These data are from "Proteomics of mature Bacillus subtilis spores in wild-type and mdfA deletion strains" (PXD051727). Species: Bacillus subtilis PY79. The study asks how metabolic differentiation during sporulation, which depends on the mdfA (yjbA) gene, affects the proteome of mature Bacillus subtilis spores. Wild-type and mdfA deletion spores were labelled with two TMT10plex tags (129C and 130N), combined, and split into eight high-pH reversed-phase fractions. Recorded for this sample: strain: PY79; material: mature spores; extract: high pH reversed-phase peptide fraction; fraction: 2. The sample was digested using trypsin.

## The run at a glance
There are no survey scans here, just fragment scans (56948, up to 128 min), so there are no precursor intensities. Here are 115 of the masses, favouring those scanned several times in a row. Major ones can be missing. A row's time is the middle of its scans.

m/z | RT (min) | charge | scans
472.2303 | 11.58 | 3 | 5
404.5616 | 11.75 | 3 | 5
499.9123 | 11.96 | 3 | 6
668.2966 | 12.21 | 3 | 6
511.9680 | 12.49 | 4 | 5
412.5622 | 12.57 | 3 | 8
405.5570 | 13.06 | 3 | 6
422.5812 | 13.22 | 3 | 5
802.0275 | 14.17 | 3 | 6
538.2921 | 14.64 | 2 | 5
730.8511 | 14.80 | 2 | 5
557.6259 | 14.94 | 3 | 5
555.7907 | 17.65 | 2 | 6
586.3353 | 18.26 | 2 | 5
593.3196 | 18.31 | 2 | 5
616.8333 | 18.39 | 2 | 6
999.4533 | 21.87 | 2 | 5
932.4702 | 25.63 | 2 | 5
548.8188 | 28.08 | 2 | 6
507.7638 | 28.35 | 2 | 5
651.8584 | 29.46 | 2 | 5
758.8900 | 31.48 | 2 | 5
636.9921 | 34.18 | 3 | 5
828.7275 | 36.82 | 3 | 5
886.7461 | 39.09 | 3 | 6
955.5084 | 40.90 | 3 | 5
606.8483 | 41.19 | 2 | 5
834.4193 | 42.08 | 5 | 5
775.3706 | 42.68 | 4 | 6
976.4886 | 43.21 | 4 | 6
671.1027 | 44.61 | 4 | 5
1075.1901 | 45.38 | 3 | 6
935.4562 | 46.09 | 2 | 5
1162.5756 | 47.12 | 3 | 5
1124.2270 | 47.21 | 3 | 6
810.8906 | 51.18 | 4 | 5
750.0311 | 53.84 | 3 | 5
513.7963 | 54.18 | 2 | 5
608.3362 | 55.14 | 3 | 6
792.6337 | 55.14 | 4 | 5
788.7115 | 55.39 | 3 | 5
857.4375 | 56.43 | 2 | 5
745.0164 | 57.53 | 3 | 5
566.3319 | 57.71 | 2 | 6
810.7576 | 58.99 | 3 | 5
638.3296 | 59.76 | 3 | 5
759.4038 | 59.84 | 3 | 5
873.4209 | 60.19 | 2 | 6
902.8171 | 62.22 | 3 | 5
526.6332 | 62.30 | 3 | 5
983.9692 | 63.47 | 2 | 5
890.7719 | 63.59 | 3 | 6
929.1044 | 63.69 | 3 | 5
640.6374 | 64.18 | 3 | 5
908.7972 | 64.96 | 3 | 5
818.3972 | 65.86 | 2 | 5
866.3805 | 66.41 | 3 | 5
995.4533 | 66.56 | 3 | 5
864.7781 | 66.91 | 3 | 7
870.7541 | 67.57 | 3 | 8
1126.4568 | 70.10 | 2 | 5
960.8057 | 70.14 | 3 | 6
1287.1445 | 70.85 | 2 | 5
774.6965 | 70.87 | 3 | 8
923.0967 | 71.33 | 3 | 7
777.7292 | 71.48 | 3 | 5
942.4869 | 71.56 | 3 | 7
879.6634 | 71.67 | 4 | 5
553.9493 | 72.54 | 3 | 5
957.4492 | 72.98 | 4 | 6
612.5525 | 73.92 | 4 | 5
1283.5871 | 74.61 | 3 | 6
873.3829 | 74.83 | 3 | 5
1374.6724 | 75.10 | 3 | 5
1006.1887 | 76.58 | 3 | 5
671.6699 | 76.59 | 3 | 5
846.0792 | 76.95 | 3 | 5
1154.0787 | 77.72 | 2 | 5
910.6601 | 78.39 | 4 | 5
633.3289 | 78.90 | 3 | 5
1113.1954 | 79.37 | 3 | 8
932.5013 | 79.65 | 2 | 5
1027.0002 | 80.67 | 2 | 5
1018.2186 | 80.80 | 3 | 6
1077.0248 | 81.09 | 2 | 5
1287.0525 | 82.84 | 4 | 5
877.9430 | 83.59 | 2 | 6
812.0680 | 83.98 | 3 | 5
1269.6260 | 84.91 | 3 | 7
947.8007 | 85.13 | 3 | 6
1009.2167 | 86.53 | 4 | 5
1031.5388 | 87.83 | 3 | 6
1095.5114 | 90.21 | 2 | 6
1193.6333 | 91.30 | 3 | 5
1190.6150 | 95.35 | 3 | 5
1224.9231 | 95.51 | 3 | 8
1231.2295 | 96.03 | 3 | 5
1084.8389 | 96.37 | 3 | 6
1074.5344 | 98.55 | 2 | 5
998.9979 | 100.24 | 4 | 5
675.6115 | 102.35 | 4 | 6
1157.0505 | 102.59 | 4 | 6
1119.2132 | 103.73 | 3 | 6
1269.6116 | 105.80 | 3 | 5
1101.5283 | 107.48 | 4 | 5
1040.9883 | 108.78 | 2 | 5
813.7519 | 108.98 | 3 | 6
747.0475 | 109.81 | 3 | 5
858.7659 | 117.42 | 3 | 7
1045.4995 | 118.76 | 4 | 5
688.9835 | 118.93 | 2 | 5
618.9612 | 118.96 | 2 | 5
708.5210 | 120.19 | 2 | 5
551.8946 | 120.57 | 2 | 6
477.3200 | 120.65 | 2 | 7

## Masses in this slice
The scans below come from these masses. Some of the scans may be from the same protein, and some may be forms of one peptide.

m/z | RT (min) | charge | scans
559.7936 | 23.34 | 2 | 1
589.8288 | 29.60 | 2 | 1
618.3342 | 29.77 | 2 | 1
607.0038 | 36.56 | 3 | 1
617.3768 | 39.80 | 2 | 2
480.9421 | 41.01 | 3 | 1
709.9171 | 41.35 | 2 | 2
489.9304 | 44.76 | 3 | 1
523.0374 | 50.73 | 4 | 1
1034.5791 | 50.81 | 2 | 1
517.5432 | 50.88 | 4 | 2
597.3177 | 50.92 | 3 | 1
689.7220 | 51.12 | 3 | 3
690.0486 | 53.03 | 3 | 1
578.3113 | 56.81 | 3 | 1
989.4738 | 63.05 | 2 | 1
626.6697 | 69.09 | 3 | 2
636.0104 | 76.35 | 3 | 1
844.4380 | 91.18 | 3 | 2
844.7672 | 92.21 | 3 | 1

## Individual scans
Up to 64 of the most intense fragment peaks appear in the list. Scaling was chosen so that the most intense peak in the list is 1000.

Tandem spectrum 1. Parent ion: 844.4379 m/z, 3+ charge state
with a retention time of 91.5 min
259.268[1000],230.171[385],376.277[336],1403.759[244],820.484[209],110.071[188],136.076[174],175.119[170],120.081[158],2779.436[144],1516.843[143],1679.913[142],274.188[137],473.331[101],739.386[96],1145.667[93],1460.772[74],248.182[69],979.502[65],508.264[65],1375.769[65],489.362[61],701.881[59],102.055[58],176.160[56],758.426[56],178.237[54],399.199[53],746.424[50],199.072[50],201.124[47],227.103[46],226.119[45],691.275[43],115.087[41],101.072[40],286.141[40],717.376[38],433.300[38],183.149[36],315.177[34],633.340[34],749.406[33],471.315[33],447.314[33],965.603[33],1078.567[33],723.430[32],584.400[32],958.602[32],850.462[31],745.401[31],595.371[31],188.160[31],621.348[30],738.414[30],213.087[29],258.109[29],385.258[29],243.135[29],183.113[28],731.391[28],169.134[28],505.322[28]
Ranked matches:
- [TMT6plex]-YDLQTEVLNEDHVLPFDVR (99%)
From: Putative adenine deaminase YerA (yerA, O34909)
Interpreted peaks:
| m/z | ion |
|---|---|
| 230.171 | tag ion |
| 110.071 | H immonium |
| 136.076 | Y immonium |
| 175.119 | y1 |
| 120.081 | F immonium |
| 274.188 | y2 |
| 979.502 | b6 |
| 508.264 | b2 |
| 102.055 | E immonium |
| 746.424 | y6 |
| 101.072 | Q immonium |
| 633.340 | y5 |
| 749.406 | b4 |
| 1078.567 | b7 |
| 850.462 | b5 |
| 621.348 | b3 |
| 731.391 | b4-H2O |

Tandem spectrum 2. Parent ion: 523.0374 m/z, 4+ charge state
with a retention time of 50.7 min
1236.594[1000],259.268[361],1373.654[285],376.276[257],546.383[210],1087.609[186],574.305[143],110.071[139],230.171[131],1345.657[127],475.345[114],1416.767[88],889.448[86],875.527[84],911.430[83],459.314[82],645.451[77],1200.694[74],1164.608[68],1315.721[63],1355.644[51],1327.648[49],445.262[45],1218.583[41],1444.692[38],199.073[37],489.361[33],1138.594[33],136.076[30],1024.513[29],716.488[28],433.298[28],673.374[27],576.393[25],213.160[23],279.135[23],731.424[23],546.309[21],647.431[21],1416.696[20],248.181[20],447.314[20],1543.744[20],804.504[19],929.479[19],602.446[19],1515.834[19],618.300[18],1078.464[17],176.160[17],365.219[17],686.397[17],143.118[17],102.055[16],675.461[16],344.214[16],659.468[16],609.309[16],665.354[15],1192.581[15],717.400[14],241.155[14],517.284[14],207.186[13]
Ranked matches:
- [TMT6plex]-NTEVTDIPDHAVAVK[TMT6plex] plus a sodium ion in place of a proton (+21.982 Da), site not determined (90%)
From: Acetate kinase (ackA, P37877)
Interpreted peaks:
| m/z | ion |
|---|---|
| 1236.594 | b9 |
| 1373.654 | b10 |
| 376.276 | y1 |
| 546.383 | y3 |
| 1087.609 | y8 |
| 574.305 | b3 |
| 110.071 | H immonium |
| 230.171 | tag ion |
| 1345.657 | a10 |
| 475.345 | y2 |
| 1416.767 | y11 |
| 889.448 | b6 |
| 645.451 | y4 |
| 1200.694 | y9 |
| 1315.721 | y10 |
| 1355.644 | b10-H2O |
| 445.262 | b2 |
| 1218.583 | b9-H2O |
| 1444.692 | b11 |
| 716.488 | y5 |
| 673.374 | b4 |
| 546.309 | a3 |
| 1416.696 | a11 |
| 1515.834 | y12 |
| 102.055 | E immonium |
| 344.214 | b1 |

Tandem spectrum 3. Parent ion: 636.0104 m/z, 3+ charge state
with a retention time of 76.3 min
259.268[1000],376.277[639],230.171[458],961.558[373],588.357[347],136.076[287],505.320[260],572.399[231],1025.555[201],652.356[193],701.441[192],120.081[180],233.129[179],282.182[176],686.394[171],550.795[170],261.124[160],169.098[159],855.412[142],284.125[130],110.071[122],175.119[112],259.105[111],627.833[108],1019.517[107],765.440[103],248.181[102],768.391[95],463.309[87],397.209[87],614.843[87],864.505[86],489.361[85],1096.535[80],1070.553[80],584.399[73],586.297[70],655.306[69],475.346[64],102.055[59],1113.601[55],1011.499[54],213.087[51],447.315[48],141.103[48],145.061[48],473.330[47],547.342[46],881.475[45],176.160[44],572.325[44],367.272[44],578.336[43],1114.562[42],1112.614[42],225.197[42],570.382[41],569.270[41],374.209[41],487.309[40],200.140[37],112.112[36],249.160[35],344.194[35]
Ranked matches:
- SGNIDPALIPYIM[Oxidation]EK[TMT6plex] (99%)
From: Acetate kinase (ackA, P37877)
Interpreted peaks:
| m/z | ion |
|---|---|
| 376.277 | y1 |
| 230.171 | tag ion |
| 961.558 | y6-CH4SO |
| 588.357 | y3-CH4SO |
| 136.076 | Y immonium |
| 505.320 | y2 |
| 1025.555 | y6 |
| 652.356 | y3 |
| 701.441 | y4-CH4SO |
| 282.182 | internal PAL |
| 284.125 | internal DPA |
| 259.105 | b3 |
| 765.440 | y4 |
| 768.391 | b8 |
| 397.209 | internal IDPA |
| 864.505 | y5-CH4SO |
| 655.306 | b7 |
| 102.055 | E immonium |
| 145.061 | b2 |
| 881.475 | b9 |
| 374.209 | internal IPY |
| 487.309 | y2-H2O |

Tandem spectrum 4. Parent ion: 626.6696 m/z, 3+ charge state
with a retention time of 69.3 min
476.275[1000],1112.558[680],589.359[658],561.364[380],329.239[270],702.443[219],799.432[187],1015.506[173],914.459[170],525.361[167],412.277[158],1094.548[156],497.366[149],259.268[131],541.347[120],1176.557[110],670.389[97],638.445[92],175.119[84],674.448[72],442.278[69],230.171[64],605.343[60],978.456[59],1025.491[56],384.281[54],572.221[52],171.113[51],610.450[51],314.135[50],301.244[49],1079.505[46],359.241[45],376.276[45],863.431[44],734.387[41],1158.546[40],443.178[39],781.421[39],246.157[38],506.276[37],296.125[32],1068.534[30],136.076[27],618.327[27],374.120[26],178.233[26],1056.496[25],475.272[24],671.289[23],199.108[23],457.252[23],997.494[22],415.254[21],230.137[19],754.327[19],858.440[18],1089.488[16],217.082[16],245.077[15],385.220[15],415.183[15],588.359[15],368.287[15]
Ranked matches:
- [TMT6plex]-VM[Oxidation]IIPTDEEVM[Oxidation]IAR (99%)
From: Acetate kinase (ackA, P37877)
Interpreted peaks:
| m/z | ion |
|---|---|
| 476.275 | b2 |
| 1112.558 | y10-CH4SO |
| 589.359 | b3 |
| 561.364 | a3 |
| 329.239 | b1 |
| 702.443 | b4 |
| 799.432 | y7-CH4SO |
| 1015.506 | y9-CH4SO |
| 914.459 | y8-CH4SO |
| 525.361 | b3-CH4SO |
| 412.277 | b2-CH4SO |
| 541.347 | y5-CH4SO |
| 1176.557 | y10 |
| 670.389 | y6-CH4SO |
| 638.445 | b4-CH4SO |
| 175.119 | y1 |
| 674.448 | a4 |
| 442.278 | y4-CH4SO |
| 230.171 | tag ion |
| 605.343 | y5 |
| 978.456 | y8 |
| 572.221 | internal PTDEE |
| 171.113 | internal PT-CO |
| 314.135 | internal PTD |
| 301.244 | a1 |
| 1079.505 | y9 |
| 359.241 | y3 |
| 863.431 | y7 |
| 734.387 | y6 |
| 1158.546 | y10-H2O |
| 443.178 | internal PTDE |
| 246.157 | y2 |
| 506.276 | y4 |
| 296.125 | internal PTD-H2O |
| 374.120 | internal DEE |
| 671.289 | internal PTDEEV |
| 199.108 | internal PT |
| 217.082 | internal TD |
| 245.077 | internal DE |

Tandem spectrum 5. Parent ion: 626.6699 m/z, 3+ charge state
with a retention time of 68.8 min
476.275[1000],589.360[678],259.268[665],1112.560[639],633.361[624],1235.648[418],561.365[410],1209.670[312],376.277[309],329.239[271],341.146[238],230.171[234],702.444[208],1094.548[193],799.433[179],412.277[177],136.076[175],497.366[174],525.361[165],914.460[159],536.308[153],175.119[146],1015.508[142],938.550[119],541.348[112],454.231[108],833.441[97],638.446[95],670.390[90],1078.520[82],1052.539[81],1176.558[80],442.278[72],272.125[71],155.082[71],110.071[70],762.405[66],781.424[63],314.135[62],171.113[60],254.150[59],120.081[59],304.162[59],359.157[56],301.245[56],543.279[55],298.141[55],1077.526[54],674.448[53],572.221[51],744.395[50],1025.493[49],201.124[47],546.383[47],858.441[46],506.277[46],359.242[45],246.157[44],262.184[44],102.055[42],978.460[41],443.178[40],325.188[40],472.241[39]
The same precursor as scan 4. The peaks in common include that scan's b3, b4, y1, y2, y3, y4, y8 and y10.
Ranked matches:
- [TMT6plex]-VM[Oxidation]IIPTDEEVM[Oxidation]IAR (99%)
From: Acetate kinase (ackA, P37877)
Interpreted peaks:
| m/z | ion |
|---|---|
| 476.275 | b2 |
| 589.360 | b3 |
| 1112.560 | y10-CH4SO |
| 561.365 | a3 |
| 329.239 | b1 |
| 230.171 | tag ion |
| 702.444 | b4 |
| 799.433 | y7-CH4SO |
| 412.277 | b2-CH4SO |
| 525.361 | b3-CH4SO |
| 914.460 | y8-CH4SO |
| 175.119 | y1 |
| 1015.508 | y9-CH4SO |
| 541.348 | y5-CH4SO |
| 638.446 | b4-CH4SO |
| 670.390 | y6-CH4SO |
| 1176.558 | y10 |
| 442.278 | y4-CH4SO |
| 314.135 | internal PTD |
| 301.245 | a1 |
| 674.448 | a4 |
| 572.221 | internal PTDEE |
| 506.277 | y4 |
| 359.242 | y3 |
| 246.157 | y2 |
| 102.055 | E immonium |
| 978.460 | y8 |
| 443.178 | internal PTDE |

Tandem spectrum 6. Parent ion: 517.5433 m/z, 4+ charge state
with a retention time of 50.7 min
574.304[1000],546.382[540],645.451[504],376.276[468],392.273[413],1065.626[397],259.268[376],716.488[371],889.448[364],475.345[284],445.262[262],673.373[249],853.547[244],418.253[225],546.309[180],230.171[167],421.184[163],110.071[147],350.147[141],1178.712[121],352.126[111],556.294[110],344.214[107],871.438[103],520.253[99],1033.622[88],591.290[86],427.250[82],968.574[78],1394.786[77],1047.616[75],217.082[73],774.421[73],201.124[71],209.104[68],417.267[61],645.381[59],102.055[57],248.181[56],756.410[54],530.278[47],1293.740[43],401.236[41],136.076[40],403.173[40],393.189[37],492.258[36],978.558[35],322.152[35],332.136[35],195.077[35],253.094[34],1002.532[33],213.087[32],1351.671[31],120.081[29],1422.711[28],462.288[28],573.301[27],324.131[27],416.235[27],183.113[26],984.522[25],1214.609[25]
Relative to scan 2, the neutral mass is about 21.98 Da lighter. The peaks in common include that scan's b3, b4, b6, y1, y2, y3, y4 and y5. Moved by the same mass: that scan's b9 to 1214.609, b10 to 1351.671, b11 to 1422.711, y8 to 1065.626, y9 to 1178.712.
Ranked matches:
- [TMT6plex]-NTEVTDIPDHAVAVK[TMT6plex] (99%)
From: Acetate kinase (ackA, P37877)
Interpreted peaks:
| m/z | ion |
|---|---|
| 574.304 | b3 |
| 546.382 | y3 |
| 645.451 | y4 |
| 376.276 | y1 |
| 1065.626 | y8 |
| 716.488 | y5 |
| 889.448 | b6 |
| 475.345 | y2 |
| 445.262 | b2 |
| 673.373 | b4 |
| 853.547 | y6 |
| 546.309 | a3 |
| 230.171 | tag ion |
| 421.184 | internal PDHA |
| 110.071 | H immonium |
| 350.147 | internal PDH |
| 1178.712 | y9 |
| 556.294 | b3-H2O |
| 344.214 | b1 |
| 871.438 | b6-H2O |
| 520.253 | internal PDHAV |
| 591.290 | internal PDHAVA |
| 427.250 | b2-H2O |
| 968.574 | y7 |
| 1394.786 | y11 |
| 1047.616 | y8-H2O |
| 217.082 | internal TD |
| 774.421 | b5 |
| 201.124 | internal VT |
| 209.104 | internal HA |
| 417.267 | a2 |
| 645.381 | a4 |
| 102.055 | E immonium |
| 756.410 | b5-H2O |
| 1293.740 | y10 |
| 253.094 | internal DH |
| 1002.532 | b7 |
| 213.087 | internal PD |
| 1351.671 | b10 |
| 1422.711 | b11 |
| 324.131 | internal DHA |
| 183.113 | internal VT-H2O |
| 984.522 | b7-H2O |
| 1214.609 | b9 |

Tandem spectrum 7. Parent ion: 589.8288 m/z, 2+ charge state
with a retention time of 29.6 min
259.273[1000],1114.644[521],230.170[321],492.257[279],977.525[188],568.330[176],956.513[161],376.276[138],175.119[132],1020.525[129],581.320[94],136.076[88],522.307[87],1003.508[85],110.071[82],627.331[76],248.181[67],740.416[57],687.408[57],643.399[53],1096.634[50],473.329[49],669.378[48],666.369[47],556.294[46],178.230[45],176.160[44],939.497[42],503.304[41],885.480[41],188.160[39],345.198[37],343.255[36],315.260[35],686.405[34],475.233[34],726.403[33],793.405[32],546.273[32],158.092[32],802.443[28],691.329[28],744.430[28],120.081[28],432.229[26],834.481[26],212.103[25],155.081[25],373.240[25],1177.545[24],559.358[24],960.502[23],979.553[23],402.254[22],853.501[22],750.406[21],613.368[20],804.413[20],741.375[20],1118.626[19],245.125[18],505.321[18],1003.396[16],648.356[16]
Ranked matches:
- [TMT6plex]-M[Oxidation]NEAILSR (90%)
From: Sigma factor SigB regulation protein RsbQ (rsbQ, O07015)
Interpreted peaks:
| m/z | ion |
|---|---|
| 230.170 | tag ion |
| 175.119 | y1 |
| 627.331 | b4-CH4SO |
| 740.416 | b5-CH4SO |
| 556.294 | b3-CH4SO |
| 158.092 | y1-NH3 |
| 802.443 | y7 |
| 691.329 | b4 |
| 559.358 | y5 |
| 853.501 | b6-CH4SO |
| 804.413 | b5 |
| 245.125 | y2-NH3 |

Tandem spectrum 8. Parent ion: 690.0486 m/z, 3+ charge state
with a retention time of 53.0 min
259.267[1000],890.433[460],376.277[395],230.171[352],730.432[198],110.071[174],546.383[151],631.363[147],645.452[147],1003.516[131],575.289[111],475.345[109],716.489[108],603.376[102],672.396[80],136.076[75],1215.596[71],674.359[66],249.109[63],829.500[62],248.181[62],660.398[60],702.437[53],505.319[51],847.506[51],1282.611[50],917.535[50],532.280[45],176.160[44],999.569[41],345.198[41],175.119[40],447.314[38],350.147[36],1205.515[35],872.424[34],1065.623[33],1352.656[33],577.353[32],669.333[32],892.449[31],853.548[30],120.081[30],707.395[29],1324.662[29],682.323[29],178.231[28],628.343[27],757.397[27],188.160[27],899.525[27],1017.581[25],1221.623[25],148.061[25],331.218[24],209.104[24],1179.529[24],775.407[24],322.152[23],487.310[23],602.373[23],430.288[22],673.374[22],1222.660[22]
Against scan 6, this peptide measures about 0.98 Da heavier. Shared peaks include scan 6's y1, y2, y3, y4, y5, y6 and y8. Moved by the same mass: that scan's b1 to 345.198, b3 to 575.289, b4 to 674.359, b5 to 775.407, b6 to 890.433.
Ranked matches:
- [TMT6plex]-N[Deamidated]TEVTDIPDHAVAVK[TMT6plex] (99%)
From: Acetate kinase (ackA, P37877)
Interpreted peaks:
| m/z | ion |
|---|---|
| 890.433 | b6 |
| 376.277 | y1 |
| 230.171 | tag ion |
| 110.071 | H immonium |
| 546.383 | y3 |
| 645.452 | y4 |
| 1003.516 | b7 |
| 575.289 | b3 |
| 475.345 | y2 |
| 716.489 | y5 |
| 1215.596 | b9 |
| 674.359 | b4 |
| 345.198 | b1 |
| 350.147 | internal PDH |
| 872.424 | b6-H2O |
| 1065.623 | y8 |
| 1352.656 | b10 |
| 853.548 | y6 |
| 1324.662 | a10 |
| 757.397 | b5-H2O |
| 775.407 | b5 |

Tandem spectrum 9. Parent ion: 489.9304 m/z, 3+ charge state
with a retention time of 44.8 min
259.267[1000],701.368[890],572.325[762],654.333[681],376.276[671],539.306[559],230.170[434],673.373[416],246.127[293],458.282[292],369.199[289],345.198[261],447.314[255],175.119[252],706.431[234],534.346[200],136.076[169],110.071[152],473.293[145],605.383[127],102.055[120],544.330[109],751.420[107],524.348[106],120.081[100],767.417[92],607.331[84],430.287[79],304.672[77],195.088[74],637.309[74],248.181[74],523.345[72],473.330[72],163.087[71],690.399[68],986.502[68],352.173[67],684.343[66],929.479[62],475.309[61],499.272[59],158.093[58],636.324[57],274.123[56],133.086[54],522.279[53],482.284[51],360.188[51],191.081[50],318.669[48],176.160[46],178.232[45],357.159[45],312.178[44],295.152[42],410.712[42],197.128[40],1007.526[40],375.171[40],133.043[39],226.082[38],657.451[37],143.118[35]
Ranked matches:
- [TMT6plex]-DLNEIDGIGHR (99%)
From: Acetate kinase (ackA, P37877)
Interpreted peaks:
| m/z | ion |
|---|---|
| 701.368 | b4 |
| 572.325 | b3 |
| 654.333 | y6 |
| 539.306 | y5 |
| 230.170 | tag ion |
| 673.373 | a4 |
| 458.282 | b2 |
| 369.199 | y3 |
| 345.198 | b1 |
| 175.119 | y1 |
| 110.071 | H immonium |
| 102.055 | E immonium |
| 544.330 | a3 |
| 767.417 | y7 |
| 430.287 | a2 |
| 195.088 | internal GH |
| 637.309 | y6-NH3 |
| 986.502 | b7 |
| 352.173 | y3-NH3 |
| 684.343 | b4-NH3 |
| 929.479 | b6 |
| 158.093 | y1-NH3 |
| 636.324 | y6-H2O |
| 522.279 | y5-NH3 |
| 482.284 | y4 |
| 318.669 | y6-H2O++ |
| 312.178 | y2 |
| 295.152 | y2-NH3 |

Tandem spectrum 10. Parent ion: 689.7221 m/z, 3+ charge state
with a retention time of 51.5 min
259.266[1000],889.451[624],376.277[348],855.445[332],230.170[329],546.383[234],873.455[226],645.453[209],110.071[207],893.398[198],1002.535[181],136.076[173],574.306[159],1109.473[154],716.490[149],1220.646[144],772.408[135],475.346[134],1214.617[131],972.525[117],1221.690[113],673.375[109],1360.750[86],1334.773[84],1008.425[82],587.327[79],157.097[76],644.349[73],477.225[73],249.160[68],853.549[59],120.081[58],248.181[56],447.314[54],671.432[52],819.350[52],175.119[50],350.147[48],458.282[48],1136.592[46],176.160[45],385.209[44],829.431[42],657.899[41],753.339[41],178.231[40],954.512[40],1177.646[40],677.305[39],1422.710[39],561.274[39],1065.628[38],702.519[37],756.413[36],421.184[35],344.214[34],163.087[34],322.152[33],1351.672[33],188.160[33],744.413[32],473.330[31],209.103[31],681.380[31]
Same neutral mass as scan 6, at another charge. The peaks in common include that scan's b11, y1, y2, y3, y4, y5, y6 and y8.
Ranked matches:
- [TMT6plex]-NTEVTDIPDHAVAVK[TMT6plex] (99%)
From: Acetate kinase (ackA, P37877)
Interpreted peaks:
| m/z | ion |
|---|---|
| 889.451 | b6 |
| 376.277 | y1 |
| 230.170 | tag ion |
| 546.383 | y3 |
| 645.453 | y4 |
| 110.071 | H immonium |
| 1002.535 | b7 |
| 574.306 | b3 |
| 716.490 | y5 |
| 475.346 | y2 |
| 1214.617 | b9 |
| 673.375 | b4 |
| 853.549 | y6 |
| 350.147 | internal PDH |
| 1422.710 | b11 |
| 1065.628 | y8 |
| 756.413 | b5-H2O |
| 421.184 | internal PDHA |
| 344.214 | b1 |
| 1351.672 | b10 |

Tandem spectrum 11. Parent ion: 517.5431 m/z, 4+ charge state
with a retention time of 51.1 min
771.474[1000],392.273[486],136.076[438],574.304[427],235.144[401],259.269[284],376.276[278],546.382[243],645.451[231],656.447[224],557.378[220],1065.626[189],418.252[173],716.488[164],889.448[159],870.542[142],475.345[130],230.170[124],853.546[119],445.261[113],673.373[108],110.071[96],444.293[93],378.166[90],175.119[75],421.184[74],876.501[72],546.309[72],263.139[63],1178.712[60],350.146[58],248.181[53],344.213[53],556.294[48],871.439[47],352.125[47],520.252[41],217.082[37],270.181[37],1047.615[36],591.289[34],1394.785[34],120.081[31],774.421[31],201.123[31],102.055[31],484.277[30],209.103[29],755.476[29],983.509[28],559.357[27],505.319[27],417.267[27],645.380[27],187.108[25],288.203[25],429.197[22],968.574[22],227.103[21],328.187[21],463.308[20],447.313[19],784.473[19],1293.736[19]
Same precursor as scan 6 and at about the same time. Shared peaks include that scan's y4, y5, y6, y7, y8, y9, y10 and y11.
Ranked matches:
- [TMT6plex]-NTEVTDIPDHAVAVK[TMT6plex] (99%)
From: Acetate kinase (ackA, P37877)
Interpreted peaks:
| m/z | ion |
|---|---|
| 574.304 | b3 |
| 376.276 | y1 |
| 546.382 | y3 |
| 645.451 | y4 |
| 1065.626 | y8 |
| 716.488 | y5 |
| 889.448 | b6 |
| 475.345 | y2 |
| 230.170 | tag ion |
| 853.546 | y6 |
| 445.261 | b2 |
| 673.373 | b4 |
| 110.071 | H immonium |
| 421.184 | internal PDHA |
| 546.309 | a3 |
| 1178.712 | y9 |
| 350.146 | internal PDH |
| 344.213 | b1 |
| 556.294 | b3-H2O |
| 871.439 | b6-H2O |
| 520.252 | internal PDHAV |
| 270.181 | internal VAV |
| 1047.615 | y8-H2O |
| 591.289 | internal PDHAVA |
| 1394.785 | y11 |
| 774.421 | b5 |
| 102.055 | E immonium |
| 417.267 | a2 |
| 645.380 | a4 |
| 968.574 | y7 |
| 1293.736 | y10 |

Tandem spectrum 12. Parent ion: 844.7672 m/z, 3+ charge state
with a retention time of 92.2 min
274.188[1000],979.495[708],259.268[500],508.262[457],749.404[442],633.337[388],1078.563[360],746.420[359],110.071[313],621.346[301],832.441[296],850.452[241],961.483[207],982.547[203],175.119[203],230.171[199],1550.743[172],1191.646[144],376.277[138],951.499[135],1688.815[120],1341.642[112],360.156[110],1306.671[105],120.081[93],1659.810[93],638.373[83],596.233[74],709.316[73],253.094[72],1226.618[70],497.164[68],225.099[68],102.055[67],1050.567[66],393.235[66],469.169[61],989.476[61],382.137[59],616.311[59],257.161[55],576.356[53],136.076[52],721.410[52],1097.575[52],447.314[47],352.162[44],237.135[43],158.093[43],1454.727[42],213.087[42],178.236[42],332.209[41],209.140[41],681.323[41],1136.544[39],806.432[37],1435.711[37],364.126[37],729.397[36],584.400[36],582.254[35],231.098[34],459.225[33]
Compared with scan 1, the neutral mass is about 0.99 Da heavier. Shared peaks include scan 1's b4, b5, b6, b7, y1, y2, y5 and y6.
Ranked matches:
- [TMT6plex]-YDLQTEVLN[Deamidated]EDHVLPFDVR (99%)
From: Putative adenine deaminase YerA (yerA, O34909)
Interpreted peaks:
| m/z | ion |
|---|---|
| 274.188 | y2 |
| 979.495 | b6 |
| 508.262 | b2 |
| 749.404 | b4 |
| 633.337 | y5 |
| 1078.563 | b7 |
| 746.420 | y6 |
| 110.071 | H immonium |
| 621.346 | b3 |
| 832.441 | b5-H2O |
| 850.452 | b5 |
| 961.483 | b6-H2O |
| 982.547 | y8 |
| 175.119 | y1 |
| 230.171 | tag ion |
| 1550.743 | b11 |
| 1191.646 | b8 |
| 951.499 | a6 |
| 1341.642 | y11 |
| 360.156 | internal PFD |
| 1306.671 | b9 |
| 120.081 | F immonium |
| 253.094 | internal DH |
| 1226.618 | y10 |
| 497.164 | internal N[Deamidated]EDH |
| 225.099 | internal DH-CO |
| 102.055 | E immonium |
| 1050.567 | a7 |
| 393.235 | b1 |
| 382.137 | internal EDH |
| 616.311 | y5-NH3 |
| 257.161 | y2-NH3 |
| 136.076 | Y immonium |
| 721.410 | a4 |
| 1097.575 | y9 |
| 352.162 | internal DHV |
| 237.135 | internal HV |
| 158.093 | y1-NH3 |
| 1454.727 | y12 |
| 213.087 | internal TE-H2O |
| 209.140 | internal HV-CO |
| 1435.711 | b10 |
| 364.126 | internal EDH-H2O |
| 729.397 | y6-NH3 |
| 231.098 | internal TE |
| 459.225 | internal PFDV |

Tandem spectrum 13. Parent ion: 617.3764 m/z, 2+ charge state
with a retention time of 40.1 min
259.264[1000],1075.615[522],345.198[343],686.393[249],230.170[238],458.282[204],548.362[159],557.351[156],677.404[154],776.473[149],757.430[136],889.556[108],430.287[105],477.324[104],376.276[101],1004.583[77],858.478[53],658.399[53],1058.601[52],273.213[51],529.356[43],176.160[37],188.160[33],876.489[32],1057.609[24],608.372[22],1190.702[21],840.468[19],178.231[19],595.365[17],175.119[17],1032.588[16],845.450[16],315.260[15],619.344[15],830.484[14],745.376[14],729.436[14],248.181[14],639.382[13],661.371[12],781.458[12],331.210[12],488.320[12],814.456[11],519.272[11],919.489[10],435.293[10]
Ranked matches:
- [TMT6plex]-DIVEATK[TMT6plex] (99%)
From: Acetate kinase (ackA, P37877)
Interpreted peaks:
| m/z | ion |
|---|---|
| 345.198 | b1 |
| 686.393 | b4 |
| 230.170 | tag ion |
| 458.282 | b2 |
| 548.362 | y3 |
| 557.351 | b3 |
| 677.404 | y4 |
| 776.473 | y5 |
| 757.430 | b5 |
| 889.556 | y6 |
| 430.287 | a2 |
| 477.324 | y2 |
| 376.276 | y1 |
| 858.478 | b6 |
| 658.399 | a4 |
| 529.356 | a3 |
| 608.372 | p-H2O++ |
| 840.468 | b6-H2O |
| 830.484 | a6 |
| 729.436 | a5 |

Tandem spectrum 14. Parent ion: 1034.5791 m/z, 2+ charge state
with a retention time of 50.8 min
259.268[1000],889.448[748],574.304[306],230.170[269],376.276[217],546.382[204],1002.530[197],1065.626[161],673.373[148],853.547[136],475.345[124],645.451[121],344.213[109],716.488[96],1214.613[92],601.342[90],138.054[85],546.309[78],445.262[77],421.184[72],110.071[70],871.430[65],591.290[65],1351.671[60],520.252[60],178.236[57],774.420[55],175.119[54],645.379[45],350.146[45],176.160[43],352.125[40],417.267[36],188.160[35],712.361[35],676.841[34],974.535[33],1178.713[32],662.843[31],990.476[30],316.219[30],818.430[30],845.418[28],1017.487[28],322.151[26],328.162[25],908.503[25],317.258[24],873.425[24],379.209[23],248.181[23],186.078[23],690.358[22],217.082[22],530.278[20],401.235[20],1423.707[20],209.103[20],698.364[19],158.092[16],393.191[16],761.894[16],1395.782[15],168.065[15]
Ranked matches:
- [TMT6plex]-NTEVTDIPDHAVAVK[TMT6plex] selected as M+1 (99%)
From: Acetate kinase (ackA, P37877)
Interpreted peaks:
| m/z | ion |
|---|---|
| 889.448 | b6 |
| 574.304 | b3 |
| 230.170 | tag ion |
| 376.276 | y1 |
| 546.382 | y3 |
| 1002.530 | b7 |
| 1065.626 | y8 |
| 673.373 | b4 |
| 853.547 | y6 |
| 475.345 | y2 |
| 645.451 | y4 |
| 344.213 | b1 |
| 716.488 | y5 |
| 1214.613 | b9 |
| 546.309 | a3 |
| 445.262 | b2 |
| 421.184 | internal PDHA |
| 110.071 | H immonium |
| 871.430 | b6-H2O |
| 591.290 | internal PDHAVA |
| 1351.671 | b10 |
| 520.252 | internal PDHAV |
| 774.420 | b5 |
| 645.379 | a4 |
| 350.146 | internal PDH |
| 417.267 | a2 |
| 974.535 | a7 |
| 1178.713 | y9 |
| 316.219 | a1 |
| 379.209 | internal HAVA |
| 217.082 | internal TD |
| 209.103 | internal HA |

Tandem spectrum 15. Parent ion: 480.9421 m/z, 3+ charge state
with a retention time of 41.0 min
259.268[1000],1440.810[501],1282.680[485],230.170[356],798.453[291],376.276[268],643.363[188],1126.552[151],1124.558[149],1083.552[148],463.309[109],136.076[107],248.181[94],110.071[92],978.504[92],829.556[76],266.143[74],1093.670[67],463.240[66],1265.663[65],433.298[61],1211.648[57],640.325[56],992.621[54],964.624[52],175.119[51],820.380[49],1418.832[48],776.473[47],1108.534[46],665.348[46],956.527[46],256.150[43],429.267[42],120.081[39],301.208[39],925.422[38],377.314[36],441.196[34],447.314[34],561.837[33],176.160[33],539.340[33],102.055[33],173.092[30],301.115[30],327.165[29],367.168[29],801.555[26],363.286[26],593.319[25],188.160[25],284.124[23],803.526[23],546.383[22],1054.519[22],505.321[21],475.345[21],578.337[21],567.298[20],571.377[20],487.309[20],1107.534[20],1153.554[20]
Ranked matches:
- [TMT6plex]-AQVDVVDSK[TMT6plex] and a sodium ion in place of a proton (+21.982 Da), position not fixed by the fragments (90%)
From: Putative adenine deaminase YerA (yerA, O34909)
Interpreted peaks:
| m/z | ion |
|---|---|
| 1440.810 | p |
| 230.170 | tag ion |
| 798.453 | y5 |
| 376.276 | y1 |
| 643.363 | b4 |
| 463.309 | y2 |
| 978.504 | b7 |
| 429.267 | b2 |
| 301.208 | b1 |

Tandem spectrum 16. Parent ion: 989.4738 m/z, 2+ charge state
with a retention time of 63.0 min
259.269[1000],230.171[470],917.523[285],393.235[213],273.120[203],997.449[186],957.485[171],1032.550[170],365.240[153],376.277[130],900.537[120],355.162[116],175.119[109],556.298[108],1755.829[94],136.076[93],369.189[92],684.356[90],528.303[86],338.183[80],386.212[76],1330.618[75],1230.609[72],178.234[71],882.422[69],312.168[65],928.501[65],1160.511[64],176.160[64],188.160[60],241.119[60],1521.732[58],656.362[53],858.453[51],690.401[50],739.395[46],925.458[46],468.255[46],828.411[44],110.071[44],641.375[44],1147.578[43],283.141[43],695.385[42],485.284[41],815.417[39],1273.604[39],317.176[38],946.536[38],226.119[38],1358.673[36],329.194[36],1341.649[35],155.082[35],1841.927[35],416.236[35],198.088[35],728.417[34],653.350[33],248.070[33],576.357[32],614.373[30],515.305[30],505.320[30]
Ranked matches:
- [TMT6plex]-YYQM[Oxidation]DDYLGVVGPGR (90%)
From: Putative adenine deaminase YerA (yerA, O34909)
Interpreted peaks:
| m/z | ion |
|---|---|
| 230.171 | tag ion |
| 917.523 | y9 |
| 393.235 | b1 |
| 997.449 | b6-CH4SO |
| 957.485 | p-CH4SO++ |
| 1032.550 | y10 |
| 365.240 | a1 |
| 175.119 | y1 |
| 556.298 | b2 |
| 136.076 | Y immonium |
| 369.189 | y4-NH3 |
| 684.356 | b3 |
| 528.303 | a2 |
| 386.212 | y4 |
| 1330.618 | b9-CH4SO |
| 1230.609 | y12-CH4SO |
| 882.422 | b5-CH4SO |
| 312.168 | y3-NH3 |
| 1160.511 | b7-CH4SO |
| 1521.732 | y14-CH4SO |
| 656.362 | a3 |
| 468.255 | y5-NH3 |
| 641.375 | y7 |
| 1147.578 | y11 |
| 485.284 | y5 |
| 1273.604 | b8-CH4SO |
| 1358.673 | y13-CH4SO |
| 329.194 | y3 |

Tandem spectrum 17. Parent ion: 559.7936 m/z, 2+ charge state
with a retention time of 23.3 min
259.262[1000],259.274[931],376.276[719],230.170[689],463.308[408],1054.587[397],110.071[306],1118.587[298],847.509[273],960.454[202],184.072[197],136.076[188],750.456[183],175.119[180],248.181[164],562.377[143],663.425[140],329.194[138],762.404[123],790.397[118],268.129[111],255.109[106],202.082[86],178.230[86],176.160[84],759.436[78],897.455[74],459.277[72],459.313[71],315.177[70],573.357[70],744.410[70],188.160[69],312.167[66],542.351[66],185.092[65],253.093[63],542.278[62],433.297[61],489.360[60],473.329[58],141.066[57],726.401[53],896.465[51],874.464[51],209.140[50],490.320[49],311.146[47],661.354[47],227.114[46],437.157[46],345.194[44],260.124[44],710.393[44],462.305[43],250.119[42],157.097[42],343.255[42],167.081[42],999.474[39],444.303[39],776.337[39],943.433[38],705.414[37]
Ranked matches:
- [TMT6plex]-LTC[Carbamidomethyl]GEPGR (90%)
From: Uncharacterized isochorismatase family protein PncA (pncA, O32091)
Interpreted peaks:
| m/z | ion |
|---|---|
| 230.170 | tag ion |
| 1118.587 | p |
| 175.119 | y1 |
| 329.194 | y3 |
| 762.404 | a5 |
| 790.397 | b5 |
| 312.167 | y3-NH3 |
| 661.354 | b4 |
| 343.255 | b1 |
| 444.303 | b2 |
| 776.337 | y7 |

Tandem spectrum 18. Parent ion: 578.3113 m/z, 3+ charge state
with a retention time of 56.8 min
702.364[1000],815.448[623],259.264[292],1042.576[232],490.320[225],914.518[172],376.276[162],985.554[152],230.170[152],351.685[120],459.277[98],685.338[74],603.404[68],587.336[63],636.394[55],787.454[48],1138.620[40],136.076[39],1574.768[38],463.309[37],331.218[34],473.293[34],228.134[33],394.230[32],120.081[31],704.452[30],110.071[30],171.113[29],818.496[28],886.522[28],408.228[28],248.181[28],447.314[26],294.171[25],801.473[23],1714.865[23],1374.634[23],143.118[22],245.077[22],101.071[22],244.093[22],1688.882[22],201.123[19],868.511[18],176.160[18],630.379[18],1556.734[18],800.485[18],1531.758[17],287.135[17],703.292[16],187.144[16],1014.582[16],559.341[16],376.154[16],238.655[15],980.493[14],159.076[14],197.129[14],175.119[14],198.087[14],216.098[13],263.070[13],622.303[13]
Ranked matches:
- TGQTADEVLNTLNK[TMT6plex] (90%)
From: Acetate kinase (ackA, P37877)
Interpreted peaks:
| m/z | ion |
|---|---|
| 490.320 | y2 |
| 376.276 | y1 |
| 230.170 | tag ion |
| 603.404 | y3 |
| 473.293 | y2-NH3 |
| 704.452 | y4 |
| 818.496 | y5 |
| 801.473 | y5-NH3 |
| 101.071 | Q immonium |
| 800.485 | y5-H2O |
| 287.135 | b3 |
| 703.292 | b7 |
| 159.076 | b2 |

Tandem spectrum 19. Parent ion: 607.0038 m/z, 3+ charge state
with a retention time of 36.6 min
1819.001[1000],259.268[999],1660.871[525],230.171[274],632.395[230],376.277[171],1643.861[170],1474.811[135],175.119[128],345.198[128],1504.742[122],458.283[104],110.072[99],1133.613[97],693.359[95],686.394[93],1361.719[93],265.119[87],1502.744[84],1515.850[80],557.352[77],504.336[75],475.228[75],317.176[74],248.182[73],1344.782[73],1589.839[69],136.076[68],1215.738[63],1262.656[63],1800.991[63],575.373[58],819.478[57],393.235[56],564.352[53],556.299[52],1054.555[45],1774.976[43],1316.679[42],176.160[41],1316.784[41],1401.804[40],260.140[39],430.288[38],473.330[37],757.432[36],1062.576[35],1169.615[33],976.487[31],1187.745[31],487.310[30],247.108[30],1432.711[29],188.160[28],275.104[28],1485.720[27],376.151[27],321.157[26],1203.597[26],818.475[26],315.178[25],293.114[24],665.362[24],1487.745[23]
Relative to scan 13, this peptide measures about 585.25 Da heavier. The peaks in common include scan 13's b1, b2, b3, b4 and b5. Shifted by that mass: that scan's y2 to 1062.576 (y7 here), y3 to 1133.613 (y8 here), y4 to 1262.656 (y9 here), y5 to 1361.719 (y10 here), y6 to 1474.811 (y11 here).
Ranked matches:
- [TMT6plex]-DIVEATK[TMT6plex]EGNER (99%)
From: Acetate kinase (ackA, P37877)
Interpreted peaks:
| m/z | ion |
|---|---|
| 1819.001 | p |
| 230.171 | tag ion |
| 1474.811 | y11 |
| 175.119 | y1 |
| 345.198 | b1 |
| 458.283 | b2 |
| 1133.613 | y8 |
| 686.394 | b4 |
| 1361.719 | y10 |
| 1515.850 | b10 |
| 557.352 | b3 |
| 475.228 | y4 |
| 1344.782 | b8 |
| 1215.738 | b7 |
| 1262.656 | y9 |
| 1316.784 | a8 |
| 1401.804 | b9 |
| 430.288 | a2 |
| 757.432 | b5 |
| 1062.576 | y7 |
| 1187.745 | a7 |

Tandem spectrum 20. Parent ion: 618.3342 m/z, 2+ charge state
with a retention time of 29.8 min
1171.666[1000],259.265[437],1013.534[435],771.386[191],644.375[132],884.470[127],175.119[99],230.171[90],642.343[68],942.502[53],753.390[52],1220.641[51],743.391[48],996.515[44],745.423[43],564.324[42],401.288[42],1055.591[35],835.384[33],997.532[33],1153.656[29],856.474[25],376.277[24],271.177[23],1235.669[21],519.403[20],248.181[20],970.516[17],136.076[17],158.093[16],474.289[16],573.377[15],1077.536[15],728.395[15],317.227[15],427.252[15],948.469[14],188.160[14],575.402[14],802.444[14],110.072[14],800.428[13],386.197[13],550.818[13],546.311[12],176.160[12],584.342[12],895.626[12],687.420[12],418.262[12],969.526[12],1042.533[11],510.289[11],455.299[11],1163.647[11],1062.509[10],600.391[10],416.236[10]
Ranked matches:
- [TMT6plex]-GGM[Oxidation]TNELIR (90%)
From: Putative adenine deaminase YerA (yerA, O34909)
Interpreted peaks:
| m/z | ion |
|---|---|
| 771.386 | b6-CH4SO |
| 644.375 | y5 |
| 884.470 | b7-CH4SO |
| 175.119 | y1 |
| 230.171 | tag ion |
| 642.343 | b5-CH4SO |
| 745.423 | y6 |
| 401.288 | y3 |
| 835.384 | b6 |
| 271.177 | y2-NH3 |
| 1235.669 | p |
| 158.093 | y1-NH3 |
| 728.395 | y6-NH3 |
| 427.252 | b3-CH4SO |
| 948.469 | b7 |

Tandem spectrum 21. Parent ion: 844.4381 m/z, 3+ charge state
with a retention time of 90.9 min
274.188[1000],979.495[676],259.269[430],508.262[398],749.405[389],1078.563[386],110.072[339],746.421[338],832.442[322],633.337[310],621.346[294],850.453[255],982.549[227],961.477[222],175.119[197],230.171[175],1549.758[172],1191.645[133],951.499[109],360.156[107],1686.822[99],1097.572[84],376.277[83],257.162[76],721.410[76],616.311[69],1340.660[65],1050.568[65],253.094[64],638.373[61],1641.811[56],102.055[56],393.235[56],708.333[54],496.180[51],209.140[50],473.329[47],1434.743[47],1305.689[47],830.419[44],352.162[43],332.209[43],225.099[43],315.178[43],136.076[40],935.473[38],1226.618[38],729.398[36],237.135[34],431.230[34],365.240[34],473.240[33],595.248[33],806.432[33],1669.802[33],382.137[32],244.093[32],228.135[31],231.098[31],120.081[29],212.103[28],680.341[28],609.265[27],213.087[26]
The same precursor as scan 1. The peaks in common include that scan's b4, b5, b6, b7, y1, y2, y5 and y6.
Ranked matches:
- [TMT6plex]-YDLQTEVLNEDHVLPFDVR (99%)
From: Putative adenine deaminase YerA (yerA, O34909)
Interpreted peaks:
| m/z | ion |
|---|---|
| 274.188 | y2 |
| 979.495 | b6 |
| 508.262 | b2 |
| 749.405 | b4 |
| 1078.563 | b7 |
| 110.072 | H immonium |
| 746.421 | y6 |
| 832.442 | b5-H2O |
| 633.337 | y5 |
| 621.346 | b3 |
| 850.453 | b5 |
| 982.549 | y8 |
| 961.477 | b6-H2O |
| 175.119 | y1 |
| 230.171 | tag ion |
| 1549.758 | b11 |
| 1191.645 | b8 |
| 951.499 | a6 |
| 360.156 | internal PFD |
| 1686.822 | b12 |
| 1097.572 | y9 |
| 257.162 | y2-NH3 |
| 721.410 | a4 |
| 616.311 | y5-NH3 |
| 1340.660 | y11 |
| 1050.568 | a7 |
| 253.094 | internal DH |
| 102.055 | E immonium |
| 393.235 | b1 |
| 496.180 | internal NEDH |
| 209.140 | internal HV-CO |
| 1434.743 | b10 |
| 1305.689 | b9 |
| 352.162 | internal DHV |
| 225.099 | internal DH-CO |
| 136.076 | Y immonium |
| 1226.618 | y10 |
| 729.398 | y6-NH3 |
| 237.135 | internal HV |
| 365.240 | a1 |
| 473.240 | internal LPFD |
| 1669.802 | b12-NH3 |
| 382.137 | internal EDH |
| 244.093 | internal NE |
| 228.135 | internal LN |
| 231.098 | internal TE |
| 120.081 | F immonium |
| 213.087 | internal TE-H2O |

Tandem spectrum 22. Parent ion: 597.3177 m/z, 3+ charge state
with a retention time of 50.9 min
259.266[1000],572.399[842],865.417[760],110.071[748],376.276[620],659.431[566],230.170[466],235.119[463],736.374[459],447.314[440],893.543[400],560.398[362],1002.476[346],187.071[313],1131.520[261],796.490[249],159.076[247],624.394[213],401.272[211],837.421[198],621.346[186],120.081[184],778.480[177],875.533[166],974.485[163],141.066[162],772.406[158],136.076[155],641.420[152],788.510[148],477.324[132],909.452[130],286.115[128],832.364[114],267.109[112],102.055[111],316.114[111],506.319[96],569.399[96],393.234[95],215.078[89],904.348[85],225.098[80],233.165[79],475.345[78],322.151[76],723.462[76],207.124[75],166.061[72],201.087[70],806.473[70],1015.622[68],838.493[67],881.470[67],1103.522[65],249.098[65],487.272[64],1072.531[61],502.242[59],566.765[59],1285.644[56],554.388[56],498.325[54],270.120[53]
Ranked matches:
- GEEAFISYPHSPVK[TMT6plex] (99%)
From: Acetate kinase (ackA, P37877)
Interpreted peaks:
| m/z | ion |
|---|---|
| 572.399 | y3 |
| 110.071 | H immonium |
| 376.276 | y1 |
| 659.431 | y4 |
| 230.170 | tag ion |
| 893.543 | y6 |
| 187.071 | b2 |
| 1131.520 | b10 |
| 796.490 | y5 |
| 159.076 | a2 |
| 120.081 | F immonium |
| 778.480 | y5-H2O |
| 875.533 | y6-H2O |
| 136.076 | Y immonium |
| 641.420 | y4-H2O |
| 102.055 | E immonium |
| 316.114 | b3 |
| 475.345 | y2 |
| 322.151 | internal PHS |
| 1103.522 | a10 |
| 554.388 | y3-H2O |

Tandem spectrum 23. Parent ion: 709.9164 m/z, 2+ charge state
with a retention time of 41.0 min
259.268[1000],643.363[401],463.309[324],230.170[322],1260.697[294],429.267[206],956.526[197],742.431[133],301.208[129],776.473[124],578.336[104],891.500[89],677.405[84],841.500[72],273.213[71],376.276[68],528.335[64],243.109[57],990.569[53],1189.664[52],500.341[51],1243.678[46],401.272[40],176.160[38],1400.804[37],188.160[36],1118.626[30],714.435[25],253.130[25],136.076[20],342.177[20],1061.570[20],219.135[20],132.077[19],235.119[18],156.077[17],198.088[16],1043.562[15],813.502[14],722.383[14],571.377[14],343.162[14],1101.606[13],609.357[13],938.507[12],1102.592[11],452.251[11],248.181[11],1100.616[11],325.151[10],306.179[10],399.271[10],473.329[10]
Compared with scan 15, this peptide measures about 21.99 Da lighter. Recurring here: scan 15's b1, b2, b4, y1 and y2. Moved by the same mass: scan 15's b7 to 956.526, y5 to 776.473.
Ranked matches:
- [TMT6plex]-AQVDVVDSK[TMT6plex] (99%)
From: Putative adenine deaminase YerA (yerA, O34909)
Interpreted peaks:
| m/z | ion |
|---|---|
| 643.363 | b4 |
| 463.309 | y2 |
| 230.170 | tag ion |
| 429.267 | b2 |
| 956.526 | b7 |
| 742.431 | b5 |
| 301.208 | b1 |
| 776.473 | y5 |
| 578.336 | y3 |
| 891.500 | y6 |
| 677.405 | y4 |
| 841.500 | b6 |
| 273.213 | a1 |
| 376.276 | y1 |
| 528.335 | b3 |
| 990.569 | y7 |
| 500.341 | a3 |
| 401.272 | a2 |
| 1118.626 | y8 |
| 714.435 | a5 |
| 1043.562 | b8 |
| 813.502 | a6 |
| 343.162 | internal QVD |
| 1101.606 | y8-NH3 |
| 1100.616 | y8-H2O |

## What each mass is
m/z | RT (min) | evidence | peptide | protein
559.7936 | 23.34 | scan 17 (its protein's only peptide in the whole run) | [TMT6plex]-LTC[Carbamidomethyl]GEPGR | pncA (rests on one peptide)
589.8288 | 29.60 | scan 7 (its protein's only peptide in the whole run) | [TMT6plex]-M[Oxidation]NEAILSR | rsbQ (rests on one peptide)
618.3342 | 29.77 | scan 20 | [TMT6plex]-GGM[Oxidation]TNELIR | yerA
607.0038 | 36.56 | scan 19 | [TMT6plex]-DIVEATK[TMT6plex]EGNER | ackA
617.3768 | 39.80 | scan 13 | [TMT6plex]-DIVEATK[TMT6plex] | ackA
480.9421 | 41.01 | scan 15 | [TMT6plex]-AQVDVVDSK[TMT6plex] + a sodium ion in place of a proton (+21.982 Da) (site open) | yerA
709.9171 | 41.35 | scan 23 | [TMT6plex]-AQVDVVDSK[TMT6plex] | yerA
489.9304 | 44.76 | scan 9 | [TMT6plex]-DLNEIDGIGHR | ackA
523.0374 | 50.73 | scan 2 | [TMT6plex]-NTEVTDIPDHAVAVK[TMT6plex], carrying a sodium ion in place of a proton (+21.982 Da) at an undetermined site | ackA
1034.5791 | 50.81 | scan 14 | [TMT6plex]-NTEVTDIPDHAVAVK[TMT6plex] selected as M+1 | ackA
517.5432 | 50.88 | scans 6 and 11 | [TMT6plex]-NTEVTDIPDHAVAVK[TMT6plex] | ackA
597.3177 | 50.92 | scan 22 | GEEAFISYPHSPVK[TMT6plex] | ackA
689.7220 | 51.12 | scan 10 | [TMT6plex]-NTEVTDIPDHAVAVK[TMT6plex] | ackA
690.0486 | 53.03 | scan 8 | [TMT6plex]-N[Deamidated]TEVTDIPDHAVAVK[TMT6plex] | ackA
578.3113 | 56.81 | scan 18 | TGQTADEVLNTLNK[TMT6plex] | ackA
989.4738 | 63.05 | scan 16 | [TMT6plex]-YYQM[Oxidation]DDYLGVVGPGR | yerA
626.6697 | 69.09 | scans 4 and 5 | [TMT6plex]-VM[Oxidation]IIPTDEEVM[Oxidation]IAR | ackA
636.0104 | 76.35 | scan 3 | SGNIDPALIPYIM[Oxidation]EK[TMT6plex] | ackA
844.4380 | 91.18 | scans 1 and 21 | [TMT6plex]-YDLQTEVLNEDHVLPFDVR | yerA
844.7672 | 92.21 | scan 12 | [TMT6plex]-YDLQTEVLN[Deamidated]EDHVLPFDVR | yerA

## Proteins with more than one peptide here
- Scans 1, 12, 15, 16, 20, 21 and 23: 4 peptides of Putative adenine deaminase YerA (yerA, O34909). These scans cover residues 15-23, 147-165, 292-300 and 323-337 of its 580 residues.
- Scans 2, 3, 4, 5, 6, 8, 9, 10, 11, 13, 14, 18, 19 and 22: 8 peptides of Acetate kinase (ackA, P37877). These scans cover residues 51-65, 79-89, 240-268, 284-295 and 361-388 of its 395 residues.